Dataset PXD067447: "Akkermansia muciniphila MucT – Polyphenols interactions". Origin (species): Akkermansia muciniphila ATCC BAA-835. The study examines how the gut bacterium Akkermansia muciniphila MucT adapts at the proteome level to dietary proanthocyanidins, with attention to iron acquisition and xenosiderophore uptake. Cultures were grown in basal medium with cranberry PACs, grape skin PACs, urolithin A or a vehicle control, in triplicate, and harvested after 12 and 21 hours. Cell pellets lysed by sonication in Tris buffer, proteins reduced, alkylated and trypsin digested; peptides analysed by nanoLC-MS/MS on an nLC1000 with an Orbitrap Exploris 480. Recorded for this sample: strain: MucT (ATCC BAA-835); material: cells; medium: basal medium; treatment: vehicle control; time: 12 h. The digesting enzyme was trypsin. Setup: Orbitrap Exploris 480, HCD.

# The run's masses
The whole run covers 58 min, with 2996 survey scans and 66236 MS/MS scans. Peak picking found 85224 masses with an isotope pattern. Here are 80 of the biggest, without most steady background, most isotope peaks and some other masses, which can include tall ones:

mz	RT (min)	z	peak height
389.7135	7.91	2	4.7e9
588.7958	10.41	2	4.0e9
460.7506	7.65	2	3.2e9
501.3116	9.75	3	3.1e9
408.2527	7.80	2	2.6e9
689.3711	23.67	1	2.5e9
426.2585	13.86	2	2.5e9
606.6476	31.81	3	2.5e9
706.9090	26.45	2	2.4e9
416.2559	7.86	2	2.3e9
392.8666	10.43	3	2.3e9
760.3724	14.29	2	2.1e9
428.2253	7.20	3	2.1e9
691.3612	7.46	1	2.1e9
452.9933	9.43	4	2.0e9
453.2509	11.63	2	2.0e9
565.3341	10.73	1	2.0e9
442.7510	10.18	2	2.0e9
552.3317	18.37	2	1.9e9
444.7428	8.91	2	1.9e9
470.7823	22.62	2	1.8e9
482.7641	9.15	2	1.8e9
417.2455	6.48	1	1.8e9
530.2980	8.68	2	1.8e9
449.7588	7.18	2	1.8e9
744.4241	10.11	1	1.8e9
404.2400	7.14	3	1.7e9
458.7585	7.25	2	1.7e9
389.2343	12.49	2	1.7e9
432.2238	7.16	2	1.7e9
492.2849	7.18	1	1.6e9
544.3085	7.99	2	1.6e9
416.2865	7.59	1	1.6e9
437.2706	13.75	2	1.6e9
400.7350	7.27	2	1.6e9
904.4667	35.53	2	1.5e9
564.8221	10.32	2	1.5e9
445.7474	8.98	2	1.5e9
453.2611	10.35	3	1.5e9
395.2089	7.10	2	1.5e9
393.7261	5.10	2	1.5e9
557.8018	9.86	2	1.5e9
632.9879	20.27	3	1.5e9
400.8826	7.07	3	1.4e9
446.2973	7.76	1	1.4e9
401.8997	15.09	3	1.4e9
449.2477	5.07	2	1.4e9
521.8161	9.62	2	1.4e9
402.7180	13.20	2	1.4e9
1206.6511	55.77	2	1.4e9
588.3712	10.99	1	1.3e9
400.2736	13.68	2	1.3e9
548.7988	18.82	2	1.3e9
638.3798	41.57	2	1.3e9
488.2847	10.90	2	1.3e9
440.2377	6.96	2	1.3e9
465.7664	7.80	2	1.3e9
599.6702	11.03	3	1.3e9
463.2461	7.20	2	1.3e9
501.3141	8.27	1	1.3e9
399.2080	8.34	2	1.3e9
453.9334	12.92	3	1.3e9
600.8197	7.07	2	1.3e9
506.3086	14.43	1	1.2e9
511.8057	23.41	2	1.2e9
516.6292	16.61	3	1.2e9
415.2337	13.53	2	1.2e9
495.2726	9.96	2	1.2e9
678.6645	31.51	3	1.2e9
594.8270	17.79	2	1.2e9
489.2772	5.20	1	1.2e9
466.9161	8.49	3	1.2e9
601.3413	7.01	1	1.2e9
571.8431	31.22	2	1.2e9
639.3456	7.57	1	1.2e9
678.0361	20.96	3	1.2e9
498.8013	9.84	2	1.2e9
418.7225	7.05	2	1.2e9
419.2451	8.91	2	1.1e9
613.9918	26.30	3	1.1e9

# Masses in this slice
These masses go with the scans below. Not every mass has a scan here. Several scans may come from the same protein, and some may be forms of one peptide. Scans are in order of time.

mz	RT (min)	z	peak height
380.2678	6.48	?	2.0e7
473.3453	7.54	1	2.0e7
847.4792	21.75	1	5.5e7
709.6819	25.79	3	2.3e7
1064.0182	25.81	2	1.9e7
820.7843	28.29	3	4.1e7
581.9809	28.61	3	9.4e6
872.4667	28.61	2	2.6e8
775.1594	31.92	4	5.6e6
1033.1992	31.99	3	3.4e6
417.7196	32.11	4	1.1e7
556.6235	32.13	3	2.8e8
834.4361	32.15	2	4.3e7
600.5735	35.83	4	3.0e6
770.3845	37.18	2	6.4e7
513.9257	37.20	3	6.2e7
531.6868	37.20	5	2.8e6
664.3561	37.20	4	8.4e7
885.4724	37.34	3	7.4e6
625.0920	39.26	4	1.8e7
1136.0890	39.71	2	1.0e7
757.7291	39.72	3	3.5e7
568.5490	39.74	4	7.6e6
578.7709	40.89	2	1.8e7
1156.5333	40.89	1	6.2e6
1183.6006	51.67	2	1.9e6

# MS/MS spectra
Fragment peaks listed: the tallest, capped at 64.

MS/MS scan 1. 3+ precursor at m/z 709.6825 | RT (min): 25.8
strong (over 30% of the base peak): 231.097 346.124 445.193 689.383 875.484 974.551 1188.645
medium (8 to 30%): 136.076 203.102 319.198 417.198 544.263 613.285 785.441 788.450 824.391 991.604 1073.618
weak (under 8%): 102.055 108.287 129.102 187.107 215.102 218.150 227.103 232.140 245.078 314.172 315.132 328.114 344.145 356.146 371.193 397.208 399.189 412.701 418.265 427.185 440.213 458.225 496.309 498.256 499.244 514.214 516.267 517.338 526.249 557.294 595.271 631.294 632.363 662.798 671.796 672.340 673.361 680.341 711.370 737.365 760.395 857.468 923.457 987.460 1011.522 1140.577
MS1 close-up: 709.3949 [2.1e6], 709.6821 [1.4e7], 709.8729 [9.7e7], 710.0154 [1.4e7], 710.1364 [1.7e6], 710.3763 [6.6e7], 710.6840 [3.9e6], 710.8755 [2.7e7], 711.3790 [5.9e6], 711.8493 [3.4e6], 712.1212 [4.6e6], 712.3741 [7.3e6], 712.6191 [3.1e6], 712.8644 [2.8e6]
Annotated peaks: [(232.140, "y2+ +GR"), (680.341, "y6+"), (737.365, "y7+ +G"), (824.391, "y8+ +S"), (412.701, "y8++"), (987.460, "y9+ +Y"), (671.796, "y12++ +PEE"), (785.441, "b7+"), (1011.522, "b9+ +PE"), (1140.577, "b10+ +E"), (673.361, "y7-CH4SO+"), (760.395, "y8-CH4SO+"), (923.457, "y9-CH4SO+"), (662.798, "y12-H2O++"), (102.055, "imm. E"), (136.076, "imm. Y")]
Possible identities:
* KVSVEELPEEYSGSM(+15.99)TLGR | strong
Protein: ROK family protein (Amuc_0590, B2UPF0)
Probably mixed in: TEDVVSVGDVVTAK, charge 2, m/z 709.87; its peaks: y2+ 218.150, b2+ 231.097, y3+ 319.198, b3+ 346.124, y4+ 418.265, b4+ 445.193, y5+ 517.338, b5+ 544.263, b6+ 631.294, y6+ 632.363, y7+ 689.383, y8+ 788.450, y9+ 875.484, y10+ 974.551, y11+ 1073.618, y12+ 1188.645

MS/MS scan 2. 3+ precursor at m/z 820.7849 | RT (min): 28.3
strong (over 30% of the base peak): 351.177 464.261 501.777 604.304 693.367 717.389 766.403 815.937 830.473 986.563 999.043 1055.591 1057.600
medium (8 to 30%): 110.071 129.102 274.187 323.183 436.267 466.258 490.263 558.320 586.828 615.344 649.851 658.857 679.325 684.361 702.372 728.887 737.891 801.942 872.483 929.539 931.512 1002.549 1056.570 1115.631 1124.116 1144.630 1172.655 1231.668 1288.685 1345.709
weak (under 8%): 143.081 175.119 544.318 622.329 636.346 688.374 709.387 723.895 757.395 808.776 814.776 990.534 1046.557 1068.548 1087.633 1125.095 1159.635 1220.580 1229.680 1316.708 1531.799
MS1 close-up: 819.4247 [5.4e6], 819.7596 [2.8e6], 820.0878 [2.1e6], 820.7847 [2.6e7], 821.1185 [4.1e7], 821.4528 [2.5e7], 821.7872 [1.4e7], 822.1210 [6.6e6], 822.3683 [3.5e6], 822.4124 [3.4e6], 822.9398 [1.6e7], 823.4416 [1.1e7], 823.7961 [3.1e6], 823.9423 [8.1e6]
Annotated peaks: [(175.119, "y1+ +R"), (274.187, "y2+ +V"), (490.263, "y4+ +SE"), (604.304, "y5+ +N"), (717.389, "y6+ +I"), (830.473, "y7+ +I"), (929.539, "y8+ +V"), (986.563, "y9+ +G"), (1057.600, "y10+ +A"), (1144.630, "y11+ +S"), (1231.668, "y12+ +S"), (1288.685, "y13+ +G"), (1345.709, "y14+ +G"), (999.043, "y20++"), (1055.591, "y21++ +L"), (1124.116, "y22++ +H"), (1159.635, "y23++ +A"), (143.081, "b2+ +AA"), (351.177, "b4+ +AH"), (464.261, "b5+ +L"), (931.512, "b9+"), (466.258, "b9++"), (1002.549, "b10+ +A"), (501.777, "b10++"), (1115.631, "b11+ +I"), (558.320, "b11++"), (1172.655, "b12+ +G"), (586.828, "b12++"), (1229.680, "b13+ +G"), (615.344, "b13++"), (1316.708, "b14+ +S"), (658.857, "b14++"), (702.372, "b15++ +S"), (737.891, "b16++ +A"), (1531.799, "b17+ +G"), (766.403, "b17++"), (815.937, "b18++ +V"), (872.483, "b19++ +I"), (990.534, "y20-NH3++"), (649.851, "b14-H2O++"), (693.367, "b15-H2O++"), (728.887, "b16-H2O++"), (757.395, "b17-H2O++"), (323.183, "a4+"), (436.267, "a5+"), (1087.633, "a11+"), (814.776, "precursor-H2O+++"), (110.071, "imm. H")]
Possible identities:
* AAAHLPRVDAIGGSSAGVIINSEVR | very strong
Protein: ROK family protein (Amuc_0590, B2UPF0)

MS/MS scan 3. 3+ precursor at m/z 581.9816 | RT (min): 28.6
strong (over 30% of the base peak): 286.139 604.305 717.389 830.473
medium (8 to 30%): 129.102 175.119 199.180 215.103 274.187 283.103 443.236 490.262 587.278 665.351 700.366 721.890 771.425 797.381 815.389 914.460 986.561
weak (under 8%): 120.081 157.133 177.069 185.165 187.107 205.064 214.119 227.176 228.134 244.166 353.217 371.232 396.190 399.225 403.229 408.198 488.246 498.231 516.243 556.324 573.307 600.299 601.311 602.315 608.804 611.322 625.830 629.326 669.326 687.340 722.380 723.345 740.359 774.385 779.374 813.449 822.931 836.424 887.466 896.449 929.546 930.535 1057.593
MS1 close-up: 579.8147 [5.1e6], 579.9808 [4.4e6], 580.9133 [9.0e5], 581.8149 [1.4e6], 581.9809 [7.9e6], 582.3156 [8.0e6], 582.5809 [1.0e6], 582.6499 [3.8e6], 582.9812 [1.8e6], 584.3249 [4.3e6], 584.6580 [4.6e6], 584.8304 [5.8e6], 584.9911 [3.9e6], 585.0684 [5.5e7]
Relative to scan 2, the neutral mass is about 716.41 Da lighter. Shared peaks include scan 2's y2+, y4+, y5+, y6+, y7+, y8+, y9+ and y10+. Moved by the same mass: scan 2's b9+ to 215.103 (b2+ here), b10+ to 286.139 (b3+ here), b11+ to 399.225 (b4+ here), b14+ to 600.299 (b7+ here), b17+ to 815.389 (b10+ here).
Annotated peaks: [(175.119, "y1+ +R"), (274.187, "y2+ +V"), (403.229, "y3+ +E"), (490.262, "y4+ +S"), (604.305, "y5+ +N"), (717.389, "y6+ +I"), (830.473, "y7+ +I"), (929.546, "y8+ +V"), (986.561, "y9+ +G"), (1057.593, "y10+ +A"), (822.931, "y17++"), (215.103, "b2+ +VD"), (286.139, "b3+ +A"), (399.225, "b4+ +I"), (600.299, "b7+ +GGS"), (815.389, "b10+ +SAG"), (914.460, "b11+ +V"), (587.278, "y5-NH3+"), (700.366, "y6-NH3+"), (813.449, "y7-NH3+"), (669.326, "b8-H2O+"), (740.359, "b9-H2O+"), (797.381, "b10-H2O+"), (896.449, "b11-H2O+"), (187.107, "a2+"), (371.232, "a4+"), (199.180, "II-CO internal"), (227.176, "II internal"), (228.134, "IN internal")]
Possible identities:
* VDAIGGSSAGVIINSEVR | very strong
Protein: ROK family protein (Amuc_0590, B2UPF0)

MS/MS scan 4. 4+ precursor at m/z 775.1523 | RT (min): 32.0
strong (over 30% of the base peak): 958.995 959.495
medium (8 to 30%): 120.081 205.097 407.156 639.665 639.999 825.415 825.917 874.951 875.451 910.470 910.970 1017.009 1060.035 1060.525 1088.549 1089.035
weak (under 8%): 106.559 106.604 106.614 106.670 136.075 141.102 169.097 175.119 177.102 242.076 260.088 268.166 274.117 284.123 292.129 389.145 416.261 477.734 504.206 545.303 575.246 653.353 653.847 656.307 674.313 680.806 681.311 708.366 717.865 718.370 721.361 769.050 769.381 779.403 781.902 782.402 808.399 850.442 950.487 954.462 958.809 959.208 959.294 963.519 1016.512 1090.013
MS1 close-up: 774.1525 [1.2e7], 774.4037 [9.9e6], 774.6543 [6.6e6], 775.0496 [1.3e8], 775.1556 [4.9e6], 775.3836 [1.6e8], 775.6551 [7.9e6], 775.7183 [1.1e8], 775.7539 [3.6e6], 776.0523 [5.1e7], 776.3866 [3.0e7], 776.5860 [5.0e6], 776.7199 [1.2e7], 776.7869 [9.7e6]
Annotated peaks: [(175.119, "y1+ +R"), (721.361, "y7+"), (808.399, "y8+ +S"), (136.075, "imm. Y")]
Possible identities:
* IYGSPIEVKKVSVEELPEEYSGSMTLGR | weak
Protein: ROK family protein (Amuc_0590, B2UPF0), if the peptide is right
Probably mixed in: FGSDPAVSQERADIAAYEAAVR, charge 3, m/z 775.04; its peaks: b2+ 205.097, b3+ 292.129, b4+ 407.156, y4+ 416.261, b5+ 504.206, y5+ 545.303, b6+ 575.246, b7+ 674.313, y6+ 708.366, y7+ 779.403, y8+ 850.442, y9+ 963.519

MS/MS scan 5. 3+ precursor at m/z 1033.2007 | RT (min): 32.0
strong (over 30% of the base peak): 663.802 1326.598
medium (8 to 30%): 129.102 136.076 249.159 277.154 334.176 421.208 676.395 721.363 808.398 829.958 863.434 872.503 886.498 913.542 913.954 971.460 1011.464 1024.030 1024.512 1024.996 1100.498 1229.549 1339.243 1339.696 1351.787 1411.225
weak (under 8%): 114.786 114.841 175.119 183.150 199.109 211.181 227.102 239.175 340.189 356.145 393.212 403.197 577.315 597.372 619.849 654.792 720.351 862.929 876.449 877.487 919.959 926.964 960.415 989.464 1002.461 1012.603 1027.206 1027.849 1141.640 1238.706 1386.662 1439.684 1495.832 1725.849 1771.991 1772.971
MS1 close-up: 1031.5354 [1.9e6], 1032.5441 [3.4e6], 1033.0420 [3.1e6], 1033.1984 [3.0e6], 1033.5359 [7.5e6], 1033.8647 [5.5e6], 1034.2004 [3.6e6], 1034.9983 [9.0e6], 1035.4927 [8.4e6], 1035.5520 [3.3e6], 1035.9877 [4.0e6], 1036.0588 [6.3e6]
Annotated peaks: [(175.119, "y1+ +R"), (577.315, "y5+"), (721.363, "y7+ +GS"), (808.398, "y8+ +S"), (971.460, "y9+ +Y"), (1100.498, "y10+ +E"), (1229.549, "y11+ +E"), (1326.598, "y12+ +P"), (663.802, "y12++"), (1439.684, "y13+ +L"), (720.351, "y13++"), (1411.225, "y26++"), (277.154, "b2+ +IY"), (334.176, "b3+ +G"), (421.208, "b4+ +S"), (829.958, "b15++"), (1771.991, "b16+ +L"), (886.498, "b16++"), (654.792, "y12-H2O++"), (403.197, "b4-H2O+"), (877.487, "b16-H2O++"), (249.159, "a2+"), (393.212, "a4+"), (199.109, "PE-CO internal"), (227.102, "PE internal"), (340.189, "PIE internal"), (356.145, "PEE internal"), (136.076, "imm. Y")]
Possible identities:
* IYGSPIEVKKVSVEELPEEYSGSMTLGR | strong
Protein: ROK family protein (Amuc_0590, B2UPF0)

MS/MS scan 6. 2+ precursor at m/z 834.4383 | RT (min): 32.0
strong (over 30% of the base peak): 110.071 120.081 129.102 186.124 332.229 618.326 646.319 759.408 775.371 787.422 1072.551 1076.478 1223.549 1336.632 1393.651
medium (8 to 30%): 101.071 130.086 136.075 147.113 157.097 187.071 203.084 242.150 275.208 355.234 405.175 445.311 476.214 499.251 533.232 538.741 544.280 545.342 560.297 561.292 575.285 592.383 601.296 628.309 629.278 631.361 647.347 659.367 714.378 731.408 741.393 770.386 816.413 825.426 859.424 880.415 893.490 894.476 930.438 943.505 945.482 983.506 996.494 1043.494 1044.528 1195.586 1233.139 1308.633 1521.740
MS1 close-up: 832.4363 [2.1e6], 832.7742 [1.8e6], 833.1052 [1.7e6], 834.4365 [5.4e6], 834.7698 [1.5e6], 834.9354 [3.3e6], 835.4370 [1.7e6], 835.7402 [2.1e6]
Annotated peaks: [(147.113, "y1+ +K"), (275.208, "y2+ +K"), (332.229, "y3+ +G"), (445.311, "y4+ +I"), (592.383, "y5+ +F"), (893.490, "y7+ +WD"), (775.371, "b7+"), (1076.478, "b9+ +WD"), (538.741, "b9++"), (1223.549, "b10+ +F"), (1336.632, "b11+ +I"), (1393.651, "b12+ +G"), (1521.740, "b13+ +K"), (129.102, "y1-H2O+"), (130.086, "y1-NH3+"), (1308.633, "a11+"), (825.426, "precursor-H2O++"), (120.081, "imm. F")]
Possible identities:
* GGIREFDWDFIGKK | strong
Protein: ROK family protein (Amuc_0590, B2UPF0)
Probably mixed in: SKFFSPDALANAPEGFECLDAKHPDWKGEK, charge 4, m/z 834.40; its peaks: y5+ 647.347, y7+ 859.424, b8+ 880.415, y8+ 996.494

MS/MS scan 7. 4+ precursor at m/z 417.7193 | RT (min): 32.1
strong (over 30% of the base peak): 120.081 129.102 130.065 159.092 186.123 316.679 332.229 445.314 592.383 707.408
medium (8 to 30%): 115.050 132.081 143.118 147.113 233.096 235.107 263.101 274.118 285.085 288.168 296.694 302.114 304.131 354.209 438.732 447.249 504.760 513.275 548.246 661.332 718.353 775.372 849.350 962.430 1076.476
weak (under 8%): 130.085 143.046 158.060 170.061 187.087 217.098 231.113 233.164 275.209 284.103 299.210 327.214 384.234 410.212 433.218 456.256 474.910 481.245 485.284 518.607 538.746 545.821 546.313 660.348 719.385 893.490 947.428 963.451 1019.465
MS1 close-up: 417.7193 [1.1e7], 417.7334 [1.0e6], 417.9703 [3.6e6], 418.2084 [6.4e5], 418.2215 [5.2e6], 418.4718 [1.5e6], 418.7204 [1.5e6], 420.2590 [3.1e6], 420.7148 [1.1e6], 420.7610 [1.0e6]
The same neutral mass as scan 6, in a different charge state and at about the same time. The peaks in common include scan 6's b9+, b9++, y1+, y2+, y3+, y4+, y5+ and y7+.
Annotated peaks: [(147.113, "y1+ +K"), (275.209, "y2+ +K"), (332.229, "y3+ +G"), (445.314, "y4+ +I"), (592.383, "y5+ +F"), (296.694, "y5++"), (707.408, "y6+ +D"), (354.209, "y6++"), (893.490, "y7+ +W"), (447.249, "y7++"), (504.760, "y8++ +D"), (518.607, "y12+++"), (115.050, "b2+ +GG"), (384.234, "b4+ +IR"), (513.275, "b5+ +E"), (660.348, "b6+ +F"), (775.372, "b7+ +D"), (1076.476, "b9+ +WD"), (538.746, "b9++"), (129.102, "y1-H2O+"), (130.085, "y1-NH3+"), (438.732, "y7-NH3++"), (485.284, "a5+"), (186.123, "GK internal"), (235.107, "FD-CO internal"), (263.101, "FD internal"), (274.118, "DW-CO internal"), (299.210, "IGK internal"), (302.114, "DW internal"), (327.214, "GIR internal"), (433.218, "REF internal"), (456.256, "GIRE internal"), (548.246, "REFD internal"), (120.081, "imm. F"), (159.092, "imm. W")]
Possible identities:
* GGIREFDWDFIGKK | very strong
Protein: ROK family protein (Amuc_0590, B2UPF0)

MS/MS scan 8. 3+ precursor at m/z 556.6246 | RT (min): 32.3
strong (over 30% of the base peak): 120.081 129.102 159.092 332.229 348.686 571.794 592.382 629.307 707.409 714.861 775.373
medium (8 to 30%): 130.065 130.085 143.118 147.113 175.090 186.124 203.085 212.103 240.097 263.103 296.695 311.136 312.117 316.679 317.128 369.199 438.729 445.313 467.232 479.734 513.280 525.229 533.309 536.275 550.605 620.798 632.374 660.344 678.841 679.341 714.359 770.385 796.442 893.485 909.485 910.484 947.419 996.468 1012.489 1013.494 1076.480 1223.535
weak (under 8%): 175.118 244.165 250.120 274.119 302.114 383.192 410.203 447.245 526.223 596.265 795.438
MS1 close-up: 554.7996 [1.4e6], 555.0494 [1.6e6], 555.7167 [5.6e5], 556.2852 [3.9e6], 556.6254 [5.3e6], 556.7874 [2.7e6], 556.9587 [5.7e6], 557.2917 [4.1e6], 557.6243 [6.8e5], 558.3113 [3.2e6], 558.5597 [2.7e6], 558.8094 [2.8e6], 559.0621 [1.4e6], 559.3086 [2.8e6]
Same neutral mass as scan 7, in a different charge state and at about the same time. The peaks in common include that scan's y1+, y3+, y4+, y5+, y5++, y6+, y7+ and y7++.
Annotated peaks: [(147.113, "y1+ +K"), (332.229, "y3+ +GK"), (445.313, "y4+ +I"), (592.382, "y5+ +F"), (296.695, "y5++"), (707.409, "y6+ +D"), (893.485, "y7+ +W"), (447.245, "y7++"), (513.280, "b5+"), (660.344, "b6+ +F"), (775.373, "b7+ +D"), (1076.480, "b9+ +WD"), (129.102, "y1-H2O+"), (130.085, "y1-NH3+"), (438.729, "y7-NH3++"), (120.081, "imm. F"), (159.092, "imm. W")]
Possible identities:
* GGIREFDWDFIGKK | very strong
Protein: ROK family protein (Amuc_0590, B2UPF0)

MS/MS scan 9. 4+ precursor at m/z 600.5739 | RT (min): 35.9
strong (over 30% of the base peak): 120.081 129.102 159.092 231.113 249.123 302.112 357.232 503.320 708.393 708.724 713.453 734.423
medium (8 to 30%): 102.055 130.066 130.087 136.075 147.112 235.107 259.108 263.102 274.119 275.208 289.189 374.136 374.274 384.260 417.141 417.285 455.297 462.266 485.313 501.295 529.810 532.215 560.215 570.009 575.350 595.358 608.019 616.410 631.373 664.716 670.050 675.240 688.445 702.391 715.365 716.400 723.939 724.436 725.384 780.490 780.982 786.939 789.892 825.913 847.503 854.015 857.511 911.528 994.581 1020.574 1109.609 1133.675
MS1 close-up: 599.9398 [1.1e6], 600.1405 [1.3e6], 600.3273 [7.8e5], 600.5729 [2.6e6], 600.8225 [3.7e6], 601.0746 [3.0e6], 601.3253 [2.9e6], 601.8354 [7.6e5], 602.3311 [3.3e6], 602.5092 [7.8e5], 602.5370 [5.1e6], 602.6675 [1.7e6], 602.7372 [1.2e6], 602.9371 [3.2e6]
Annotated peaks: [(147.112, "y1+ +K"), (275.208, "y2+ +K"), (374.274, "y3+ +V"), (503.320, "y4+ +E"), (616.410, "y5+ +I"), (713.453, "y6+ +P"), (357.232, "y6++"), (857.511, "y8+ +GS"), (1020.574, "y9+ +Y"), (1133.675, "y10+ +I"), (631.373, "y11++ +K"), (723.939, "y13++ +GK"), (780.490, "y14++ +I"), (854.015, "y15++ +F"), (911.528, "y16++ +D"), (608.019, "y16+++"), (670.050, "y17+++ +W"), (708.393, "y18+++ +D"), (129.102, "y1-H2O+"), (130.087, "y1-NH3+"), (485.313, "y4-H2O+"), (259.108, "b2-H2O+"), (374.136, "b3-H2O+"), (560.215, "b4-H2O+"), (675.240, "b5-H2O+"), (102.055, "a1+"), (249.123, "a2+"), (235.107, "FD-CO internal"), (263.102, "FD internal"), (274.119, "DW-CO internal"), (302.112, "DW internal"), (417.141, "DWD internal"), (120.081, "imm. F"), (136.075, "imm. Y"), (159.092, "imm. W"), (708.724, "y18+++ 13C"), (724.436, "y13++ 13C")]
Possible identities:
* EFDWDFIGKKIYGSPIEVKK | very strong
Protein: ROK family protein (Amuc_0590, B2UPF0)

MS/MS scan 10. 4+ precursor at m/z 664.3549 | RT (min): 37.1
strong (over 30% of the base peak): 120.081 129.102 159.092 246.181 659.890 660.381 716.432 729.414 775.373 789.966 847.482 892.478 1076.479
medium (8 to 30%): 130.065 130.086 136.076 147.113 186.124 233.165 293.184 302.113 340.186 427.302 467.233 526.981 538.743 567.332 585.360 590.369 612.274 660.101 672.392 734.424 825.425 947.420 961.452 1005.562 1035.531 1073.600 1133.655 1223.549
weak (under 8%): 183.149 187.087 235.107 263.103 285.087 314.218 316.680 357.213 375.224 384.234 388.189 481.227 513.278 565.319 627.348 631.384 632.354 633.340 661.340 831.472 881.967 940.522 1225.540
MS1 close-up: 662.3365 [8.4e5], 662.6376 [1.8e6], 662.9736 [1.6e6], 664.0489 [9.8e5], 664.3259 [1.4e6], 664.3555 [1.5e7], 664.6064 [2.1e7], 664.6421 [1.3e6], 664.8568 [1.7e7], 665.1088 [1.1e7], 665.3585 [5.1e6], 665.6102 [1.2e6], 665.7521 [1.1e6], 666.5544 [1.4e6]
Compared with scan 6, this peptide measures about 986.53 Da heavier. The peaks in common include scan 6's b7+, b9+, b9++, b10+ and y1+.
Annotated peaks: [(147.113, "y1+ +K"), (246.181, "y2+ +V"), (375.224, "y3+ +E"), (585.360, "y5+ +PI"), (293.184, "y5++"), (672.392, "y6+ +S"), (729.414, "y7+ +G"), (892.478, "y8+ +Y"), (1005.562, "y9+ +I"), (1133.655, "y10+ +K"), (567.332, "y10++"), (631.384, "y11++ +K"), (659.890, "y12++ +G"), (716.432, "y13++ +I"), (789.966, "y14++ +F"), (526.981, "y14+++"), (847.482, "y15++ +D"), (565.319, "y15+++"), (940.522, "y16++ +W"), (627.348, "y16+++"), (384.234, "b4+"), (513.278, "b5+ +E"), (775.373, "b7+ +FD"), (388.189, "b7++"), (961.452, "b8+ +W"), (481.227, "b8++"), (1076.479, "b9+ +D"), (538.743, "b9++"), (1223.549, "b10+ +F"), (612.274, "b10++"), (825.425, "b14++"), (881.967, "b15++ +I"), (1035.531, "b18++ +YGS"), (129.102, "y1-H2O+"), (130.086, "y1-NH3+"), (357.213, "y3-H2O+"), (660.101, "precursor-NH3++++"), (186.124, "GK internal"), (235.107, "FD-CO internal"), (263.103, "FD internal"), (302.113, "DW internal"), (314.218, "GKK internal"), (340.186, "PIE internal"), (427.302, "IGKK internal"), (120.081, "imm. F"), (136.076, "imm. Y"), (159.092, "imm. W")]
Possible identities:
* GGIREFDWDFIGKKIYGSPIEVK | very strong
Protein: ROK family protein (Amuc_0590, B2UPF0)

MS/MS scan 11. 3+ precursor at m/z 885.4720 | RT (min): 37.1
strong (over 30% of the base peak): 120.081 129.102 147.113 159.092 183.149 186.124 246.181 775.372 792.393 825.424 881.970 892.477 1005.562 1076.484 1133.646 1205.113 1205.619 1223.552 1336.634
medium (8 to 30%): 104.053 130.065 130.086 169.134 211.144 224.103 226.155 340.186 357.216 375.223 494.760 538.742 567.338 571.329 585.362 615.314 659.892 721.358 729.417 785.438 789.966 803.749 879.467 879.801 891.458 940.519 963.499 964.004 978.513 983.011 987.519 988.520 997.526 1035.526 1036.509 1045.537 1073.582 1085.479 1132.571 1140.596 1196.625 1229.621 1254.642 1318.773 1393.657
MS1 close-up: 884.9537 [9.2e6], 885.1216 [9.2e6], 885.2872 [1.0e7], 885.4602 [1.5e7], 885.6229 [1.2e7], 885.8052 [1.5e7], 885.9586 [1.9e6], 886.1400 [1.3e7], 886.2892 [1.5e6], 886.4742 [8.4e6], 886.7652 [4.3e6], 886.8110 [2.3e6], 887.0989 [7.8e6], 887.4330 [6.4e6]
Same neutral mass as scan 10, at another charge and at about the same time. Recurring here: scan 10's y7+, y8+, y9+, y10+, y10++, y12++, y14++ and y16++.
Annotated peaks: [(147.113, "y1+ +K"), (246.181, "y2+ +V"), (375.223, "y3+ +E"), (585.362, "y5+ +PI"), (729.417, "y7+ +GS"), (892.477, "y8+ +Y"), (1005.562, "y9+ +I"), (1133.646, "y10+ +K"), (567.338, "y10++"), (1318.773, "y12+ +GK"), (659.892, "y12++"), (789.966, "y14++ +FI"), (940.519, "y16++ +WD"), (775.372, "b7+"), (1076.484, "b9+ +WD"), (538.742, "b9++"), (1223.552, "b10+ +F"), (1336.634, "b11+ +I"), (1393.657, "b12+ +G"), (825.424, "b14++ +KK"), (881.970, "b15++ +I"), (963.499, "b16++ +Y"), (1035.526, "b18++ +GS"), (1140.596, "b20++ +PI"), (1205.113, "b21++ +E"), (1254.642, "b22++ +V"), (129.102, "y1-H2O+"), (130.086, "y1-NH3+"), (357.216, "y3-H2O+"), (1205.619, "y20-NH3++"), (983.011, "b17-H2O++"), (879.467, "precursor-H2O+++"), (879.801, "precursor-NH3+++"), (183.149, "PI-CO internal"), (186.124, "GK internal"), (211.144, "PI internal"), (340.186, "PIE internal"), (120.081, "imm. F"), (159.092, "imm. W"), (964.004, "b16++ 13C")]
Possible identities:
* GGIREFDWDFIGKKIYGSPIEVK | very strong
Protein: ROK family protein (Amuc_0590, B2UPF0)

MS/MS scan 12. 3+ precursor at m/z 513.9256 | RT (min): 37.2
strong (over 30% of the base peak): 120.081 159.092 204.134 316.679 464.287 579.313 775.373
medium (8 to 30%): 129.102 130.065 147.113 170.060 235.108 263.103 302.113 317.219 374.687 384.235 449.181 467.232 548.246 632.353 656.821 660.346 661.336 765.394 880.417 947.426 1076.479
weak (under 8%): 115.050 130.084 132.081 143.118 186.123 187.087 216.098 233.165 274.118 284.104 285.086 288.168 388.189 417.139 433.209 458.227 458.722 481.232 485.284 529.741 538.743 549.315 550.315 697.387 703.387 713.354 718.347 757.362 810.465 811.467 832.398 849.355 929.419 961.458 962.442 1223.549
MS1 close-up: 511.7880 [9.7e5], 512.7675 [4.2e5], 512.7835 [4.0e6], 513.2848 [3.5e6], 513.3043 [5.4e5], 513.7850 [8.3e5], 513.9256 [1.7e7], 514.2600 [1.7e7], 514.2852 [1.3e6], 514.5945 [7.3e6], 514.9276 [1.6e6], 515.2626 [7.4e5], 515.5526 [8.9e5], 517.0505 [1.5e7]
Against scan 7, the neutral mass is about 128.09 Da lighter. Shared peaks include scan 7's b2+, b4+, b6+, b7+, b9+, b9++ and y1+. Moved by the same mass: that scan's y3+ to 204.134 (y2+ here), y4+ to 317.219 (y3+ here), y5+ to 464.287 (y4+ here), y6+ to 579.313 (y5+ here), y7+ to 765.394 (y6+ here).
Annotated peaks: [(147.113, "y1+ +K"), (204.134, "y2+ +G"), (317.219, "y3+ +I"), (464.287, "y4+ +F"), (579.313, "y5+ +D"), (765.394, "y6+ +W"), (880.417, "y7+ +D"), (656.821, "y10++ +REF"), (713.354, "y11++ +I"), (115.050, "b2+ +GG"), (384.235, "b4+ +IR"), (660.346, "b6+ +EF"), (775.373, "b7+ +D"), (388.189, "b7++"), (961.458, "b8+ +W"), (481.232, "b8++"), (1076.479, "b9+ +D"), (538.743, "b9++"), (1223.549, "b10+ +F"), (129.102, "y1-H2O+"), (130.084, "y1-NH3+"), (186.123, "y2-H2O+"), (374.687, "y6-NH3++"), (757.362, "b7-H2O+"), (529.741, "b9-H2O++"), (632.353, "a6+"), (235.108, "FD-CO internal"), (263.103, "FD internal"), (274.118, "DW-CO internal"), (302.113, "DW internal"), (417.139, "DWD internal"), (433.209, "DFIG internal"), (449.181, "FDW internal"), (548.246, "REFD internal"), (120.081, "imm. F"), (159.092, "imm. W")]
Possible identities:
* GGIREFDWDFIGK | very strong
Protein: ROK family protein (Amuc_0590, B2UPF0)

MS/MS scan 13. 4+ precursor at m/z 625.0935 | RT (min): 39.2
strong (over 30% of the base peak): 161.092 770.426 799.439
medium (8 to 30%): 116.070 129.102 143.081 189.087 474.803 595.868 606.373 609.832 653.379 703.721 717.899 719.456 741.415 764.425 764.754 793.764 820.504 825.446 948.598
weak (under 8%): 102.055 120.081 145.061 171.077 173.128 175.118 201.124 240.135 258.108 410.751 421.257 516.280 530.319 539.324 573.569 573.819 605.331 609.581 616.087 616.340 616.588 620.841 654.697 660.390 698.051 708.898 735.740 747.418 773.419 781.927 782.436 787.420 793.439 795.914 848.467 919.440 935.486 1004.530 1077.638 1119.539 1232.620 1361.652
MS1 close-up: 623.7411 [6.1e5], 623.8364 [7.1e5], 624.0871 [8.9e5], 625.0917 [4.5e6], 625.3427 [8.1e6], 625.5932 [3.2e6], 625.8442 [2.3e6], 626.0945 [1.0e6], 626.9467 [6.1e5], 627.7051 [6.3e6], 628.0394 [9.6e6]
Annotated peaks: [(175.118, "y1+ +R"), (421.257, "y3+ +VF"), (606.373, "y5+ +GK"), (719.456, "y6+ +L"), (820.504, "y7+ +T"), (410.751, "y7++"), (948.598, "y8+ +K"), (474.803, "y8++"), (1077.638, "y9+ +E"), (539.324, "y9++"), (595.868, "y10++ +I"), (653.379, "y11++ +D"), (717.899, "y12++ +E"), (781.927, "y13++ +Q"), (825.446, "y14++ +S"), (654.697, "y17+++ +RGV"), (703.721, "y18+++ +F"), (741.415, "y19+++ +L"), (770.426, "y20+++ +S"), (799.439, "y21+++ +S"), (189.087, "b2+ +TS"), (848.467, "b8+"), (935.486, "b9+ +S"), (530.319, "y9-H2O++"), (708.898, "y12-H2O++"), (773.419, "y13-NH3++"), (171.077, "b2-H2O+"), (258.108, "b3-H2O+"), (161.092, "a2+"), (173.128, "SL-CO internal"), (201.124, "SL internal"), (102.055, "imm. E"), (120.081, "imm. F")]
Possible identities:
* TSSLFRGVSQEDIEKTLGKVFR | very strong
Protein: ROK family protein (Amuc_0590, B2UPF0)

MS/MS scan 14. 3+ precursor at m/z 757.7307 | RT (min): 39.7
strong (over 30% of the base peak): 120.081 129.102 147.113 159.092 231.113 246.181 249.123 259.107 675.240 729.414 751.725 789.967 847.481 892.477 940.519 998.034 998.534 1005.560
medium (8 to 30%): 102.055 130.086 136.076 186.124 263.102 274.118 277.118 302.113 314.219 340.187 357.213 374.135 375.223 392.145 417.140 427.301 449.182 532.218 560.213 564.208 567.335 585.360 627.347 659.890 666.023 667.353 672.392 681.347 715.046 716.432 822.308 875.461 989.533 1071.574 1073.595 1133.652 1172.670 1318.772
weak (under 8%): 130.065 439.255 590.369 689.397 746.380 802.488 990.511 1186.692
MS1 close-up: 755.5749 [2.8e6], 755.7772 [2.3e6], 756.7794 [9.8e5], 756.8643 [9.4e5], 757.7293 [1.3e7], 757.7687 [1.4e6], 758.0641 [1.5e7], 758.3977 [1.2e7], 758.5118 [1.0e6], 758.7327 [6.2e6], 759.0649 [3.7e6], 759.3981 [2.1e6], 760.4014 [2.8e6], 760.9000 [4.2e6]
Compared with scan 9, this peptide measures about 128.10 Da lighter. Shared peaks include that scan's y1+. Moved by the same mass: scan 9's y3+ to 246.181 (y2+ here), y4+ to 375.223 (y3+ here), y6+ to 585.360 (y5+ here), y8+ to 729.414 (y7+ here), y9+ to 892.477 (y8+ here).
Annotated peaks: [(147.113, "y1+ +K"), (246.181, "y2+ +V"), (375.223, "y3+ +E"), (585.360, "y5+ +PI"), (672.392, "y6+ +S"), (729.414, "y7+ +G"), (892.477, "y8+ +Y"), (1005.560, "y9+ +I"), (1133.652, "y10+ +K"), (567.335, "y10++"), (1318.772, "y12+ +GK"), (659.890, "y12++"), (716.432, "y13++ +I"), (789.967, "y14++ +F"), (847.481, "y15++ +D"), (940.519, "y16++ +W"), (627.347, "y16+++"), (998.034, "y17++ +D"), (1071.574, "y18++ +F"), (277.118, "b2+ +EF"), (392.145, "b3+ +D"), (129.102, "y1-H2O+"), (130.086, "y1-NH3+"), (357.213, "y3-H2O+"), (259.107, "b2-H2O+"), (374.135, "b3-H2O+"), (560.213, "b4-H2O+"), (675.240, "b5-H2O+"), (822.308, "b6-H2O+"), (681.347, "b11-H2O++"), (102.055, "a1+"), (249.123, "a2+"), (751.725, "precursor-H2O+++"), (186.124, "GK internal"), (263.102, "FD internal"), (274.118, "DW-CO internal"), (302.113, "DW internal"), (314.219, "GKK internal"), (340.187, "PIE internal"), (417.140, "DWD internal"), (427.301, "IGKK internal"), (439.255, "PIEV internal"), (449.182, "FDW internal"), (564.208, "FDWD internal"), (120.081, "imm. F"), (136.076, "imm. Y"), (159.092, "imm. W"), (998.534, "y17++ 13C")]
Possible identities:
* EFDWDFIGKKIYGSPIEVK | very strong
Protein: ROK family protein (Amuc_0590, B2UPF0)

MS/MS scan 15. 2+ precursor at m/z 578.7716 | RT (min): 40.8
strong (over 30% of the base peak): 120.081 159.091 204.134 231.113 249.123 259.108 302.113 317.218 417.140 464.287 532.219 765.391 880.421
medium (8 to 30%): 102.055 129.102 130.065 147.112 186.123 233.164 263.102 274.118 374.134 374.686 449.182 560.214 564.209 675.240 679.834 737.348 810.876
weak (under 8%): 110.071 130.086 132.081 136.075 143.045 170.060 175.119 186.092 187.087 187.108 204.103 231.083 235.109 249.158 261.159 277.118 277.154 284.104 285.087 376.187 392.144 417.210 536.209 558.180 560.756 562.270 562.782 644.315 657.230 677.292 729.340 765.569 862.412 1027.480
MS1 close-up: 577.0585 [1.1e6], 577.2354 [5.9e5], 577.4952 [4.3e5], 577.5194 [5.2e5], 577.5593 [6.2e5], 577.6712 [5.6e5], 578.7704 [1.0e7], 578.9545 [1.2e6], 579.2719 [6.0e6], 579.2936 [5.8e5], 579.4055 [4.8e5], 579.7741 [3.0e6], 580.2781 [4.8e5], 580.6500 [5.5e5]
Against scan 12, this peptide measures about 383.23 Da lighter. Recurring here: that scan's y1+, y2+, y3+, y4+, y6+ and y7+. Moved by the same mass: scan 12's b6+ to 277.118 (b2+ here), b7+ to 392.144 (b3+ here).
Annotated peaks: [(147.112, "y1+ +K"), (204.134, "y2+ +G"), (317.218, "y3+ +I"), (464.287, "y4+ +F"), (765.391, "y6+ +WD"), (880.421, "y7+ +D"), (1027.480, "y8+ +F"), (277.118, "b2+ +EF"), (392.144, "b3+ +D"), (129.102, "y1-H2O+"), (130.086, "y1-NH3+"), (186.123, "y2-H2O+"), (187.108, "y2-NH3+"), (374.686, "y6-NH3++"), (862.412, "y7-H2O+"), (259.108, "b2-H2O+"), (374.134, "b3-H2O+"), (560.214, "b4-H2O+"), (675.240, "b5-H2O+"), (102.055, "a1+"), (249.123, "a2+"), (233.164, "FI-CO internal"), (235.109, "FD-CO internal"), (261.159, "FI internal"), (263.102, "FD internal"), (274.118, "DW-CO internal"), (302.113, "DW internal"), (376.187, "DFI internal"), (417.140, "DWD internal"), (449.182, "FDW internal"), (564.209, "FDWD internal"), (120.081, "imm. F"), (159.091, "imm. W")]
Possible identities:
* EFDWDFIGK | very strong
Protein: ROK family protein (Amuc_0590, B2UPF0)

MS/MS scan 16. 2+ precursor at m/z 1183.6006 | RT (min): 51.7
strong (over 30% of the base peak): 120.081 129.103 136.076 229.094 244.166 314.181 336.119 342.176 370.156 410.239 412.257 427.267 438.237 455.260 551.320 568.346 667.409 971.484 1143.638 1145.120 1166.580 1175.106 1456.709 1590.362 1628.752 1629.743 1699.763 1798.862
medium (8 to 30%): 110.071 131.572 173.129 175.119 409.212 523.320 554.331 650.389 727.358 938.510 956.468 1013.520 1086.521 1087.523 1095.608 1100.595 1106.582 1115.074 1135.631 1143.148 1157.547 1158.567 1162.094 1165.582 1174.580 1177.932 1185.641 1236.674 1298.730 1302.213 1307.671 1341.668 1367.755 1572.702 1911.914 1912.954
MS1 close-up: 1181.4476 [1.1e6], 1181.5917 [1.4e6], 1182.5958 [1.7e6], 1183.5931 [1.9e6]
Annotated peaks: [(727.358, "y6+"), (971.484, "y8+ +ML"), (1086.521, "y9+ +D"), (1157.547, "y10+ +A"), (1341.668, "y12+ +AI"), (1456.709, "y13+ +D"), (1628.752, "y15+ +GD"), (1699.763, "y16+ +A"), (1798.862, "y17+ +V"), (1911.914, "y18+ +L"), (956.468, "y18++"), (229.094, "b3+ +GGN"), (342.176, "b4+ +I"), (455.260, "b5+ +I"), (568.346, "b6+ +L"), (667.409, "b7+ +V"), (129.103, "y1-H2O+"), (438.237, "b5-NH3+"), (551.320, "b6-NH3+"), (650.389, "b7-NH3+"), (314.181, "a4+"), (427.267, "a5+"), (1174.580, "precursor-H2O++"), (136.076, "imm. Y"), (1087.523, "y9+ 13C"), (1629.743, "y15+ 13C")]
Possible identities:
* GGNIILVAGDDAIADMLASRYCK | very strong
Protein: ROK family protein (Amuc_0590, B2UPF0)

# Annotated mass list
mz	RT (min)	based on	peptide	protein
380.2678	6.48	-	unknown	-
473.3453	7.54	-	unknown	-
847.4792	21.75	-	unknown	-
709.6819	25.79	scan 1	KVSVEELPEEYSGSM(+15.99)TLGR	ROK family protein (B2UPF0)
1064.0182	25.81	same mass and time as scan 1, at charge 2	KVSVEELPEEYSGSM(+15.99)TLGR	ROK family protein (B2UPF0)
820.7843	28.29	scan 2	AAAHLPRVDAIGGSSAGVIINSEVR	ROK family protein (B2UPF0)
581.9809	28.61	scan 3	VDAIGGSSAGVIINSEVR	ROK family protein (B2UPF0)
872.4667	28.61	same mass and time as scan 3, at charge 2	VDAIGGSSAGVIINSEVR	ROK family protein (B2UPF0)
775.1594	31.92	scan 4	IYGSPIEVKKVSVEELPEEYSGSMTLGR (uncertain)	ROK family protein (B2UPF0), if the peptide is right
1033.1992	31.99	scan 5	IYGSPIEVKKVSVEELPEEYSGSMTLGR	ROK family protein (B2UPF0)
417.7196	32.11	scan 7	GGIREFDWDFIGKK	ROK family protein (B2UPF0)
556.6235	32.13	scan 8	GGIREFDWDFIGKK	ROK family protein (B2UPF0)
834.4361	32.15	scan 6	GGIREFDWDFIGKK	ROK family protein (B2UPF0)
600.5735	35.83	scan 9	EFDWDFIGKKIYGSPIEVKK	ROK family protein (B2UPF0)
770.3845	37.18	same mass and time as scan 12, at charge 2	GGIREFDWDFIGK	ROK family protein (B2UPF0)
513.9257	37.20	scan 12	GGIREFDWDFIGK	ROK family protein (B2UPF0)
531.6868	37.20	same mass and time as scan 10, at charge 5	GGIREFDWDFIGKKIYGSPIEVK	ROK family protein (B2UPF0)
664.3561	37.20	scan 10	GGIREFDWDFIGKKIYGSPIEVK	ROK family protein (B2UPF0)
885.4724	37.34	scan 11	GGIREFDWDFIGKKIYGSPIEVK	ROK family protein (B2UPF0)
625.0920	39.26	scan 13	TSSLFRGVSQEDIEKTLGKVFR	ROK family protein (B2UPF0)
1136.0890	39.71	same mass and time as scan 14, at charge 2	EFDWDFIGKKIYGSPIEVK	ROK family protein (B2UPF0)
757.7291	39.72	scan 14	EFDWDFIGKKIYGSPIEVK	ROK family protein (B2UPF0)
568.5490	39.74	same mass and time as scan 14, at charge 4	EFDWDFIGKKIYGSPIEVK	ROK family protein (B2UPF0)
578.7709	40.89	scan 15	EFDWDFIGK	ROK family protein (B2UPF0)
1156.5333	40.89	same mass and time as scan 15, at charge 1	EFDWDFIGK	ROK family protein (B2UPF0)
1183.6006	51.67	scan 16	GGNIILVAGDDAIADMLASRYCK	ROK family protein (B2UPF0)

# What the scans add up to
- Scans 1, 2, 3, 5, 6, 7, 8, 9, 10, 11, 12, 13, 14, 15 and 16: 12 peptides of ROK family protein (Amuc_0590, B2UPF0). These scans cover residues 83-147 and 203-249 of its 460 residues. Scan 4 may belong here too.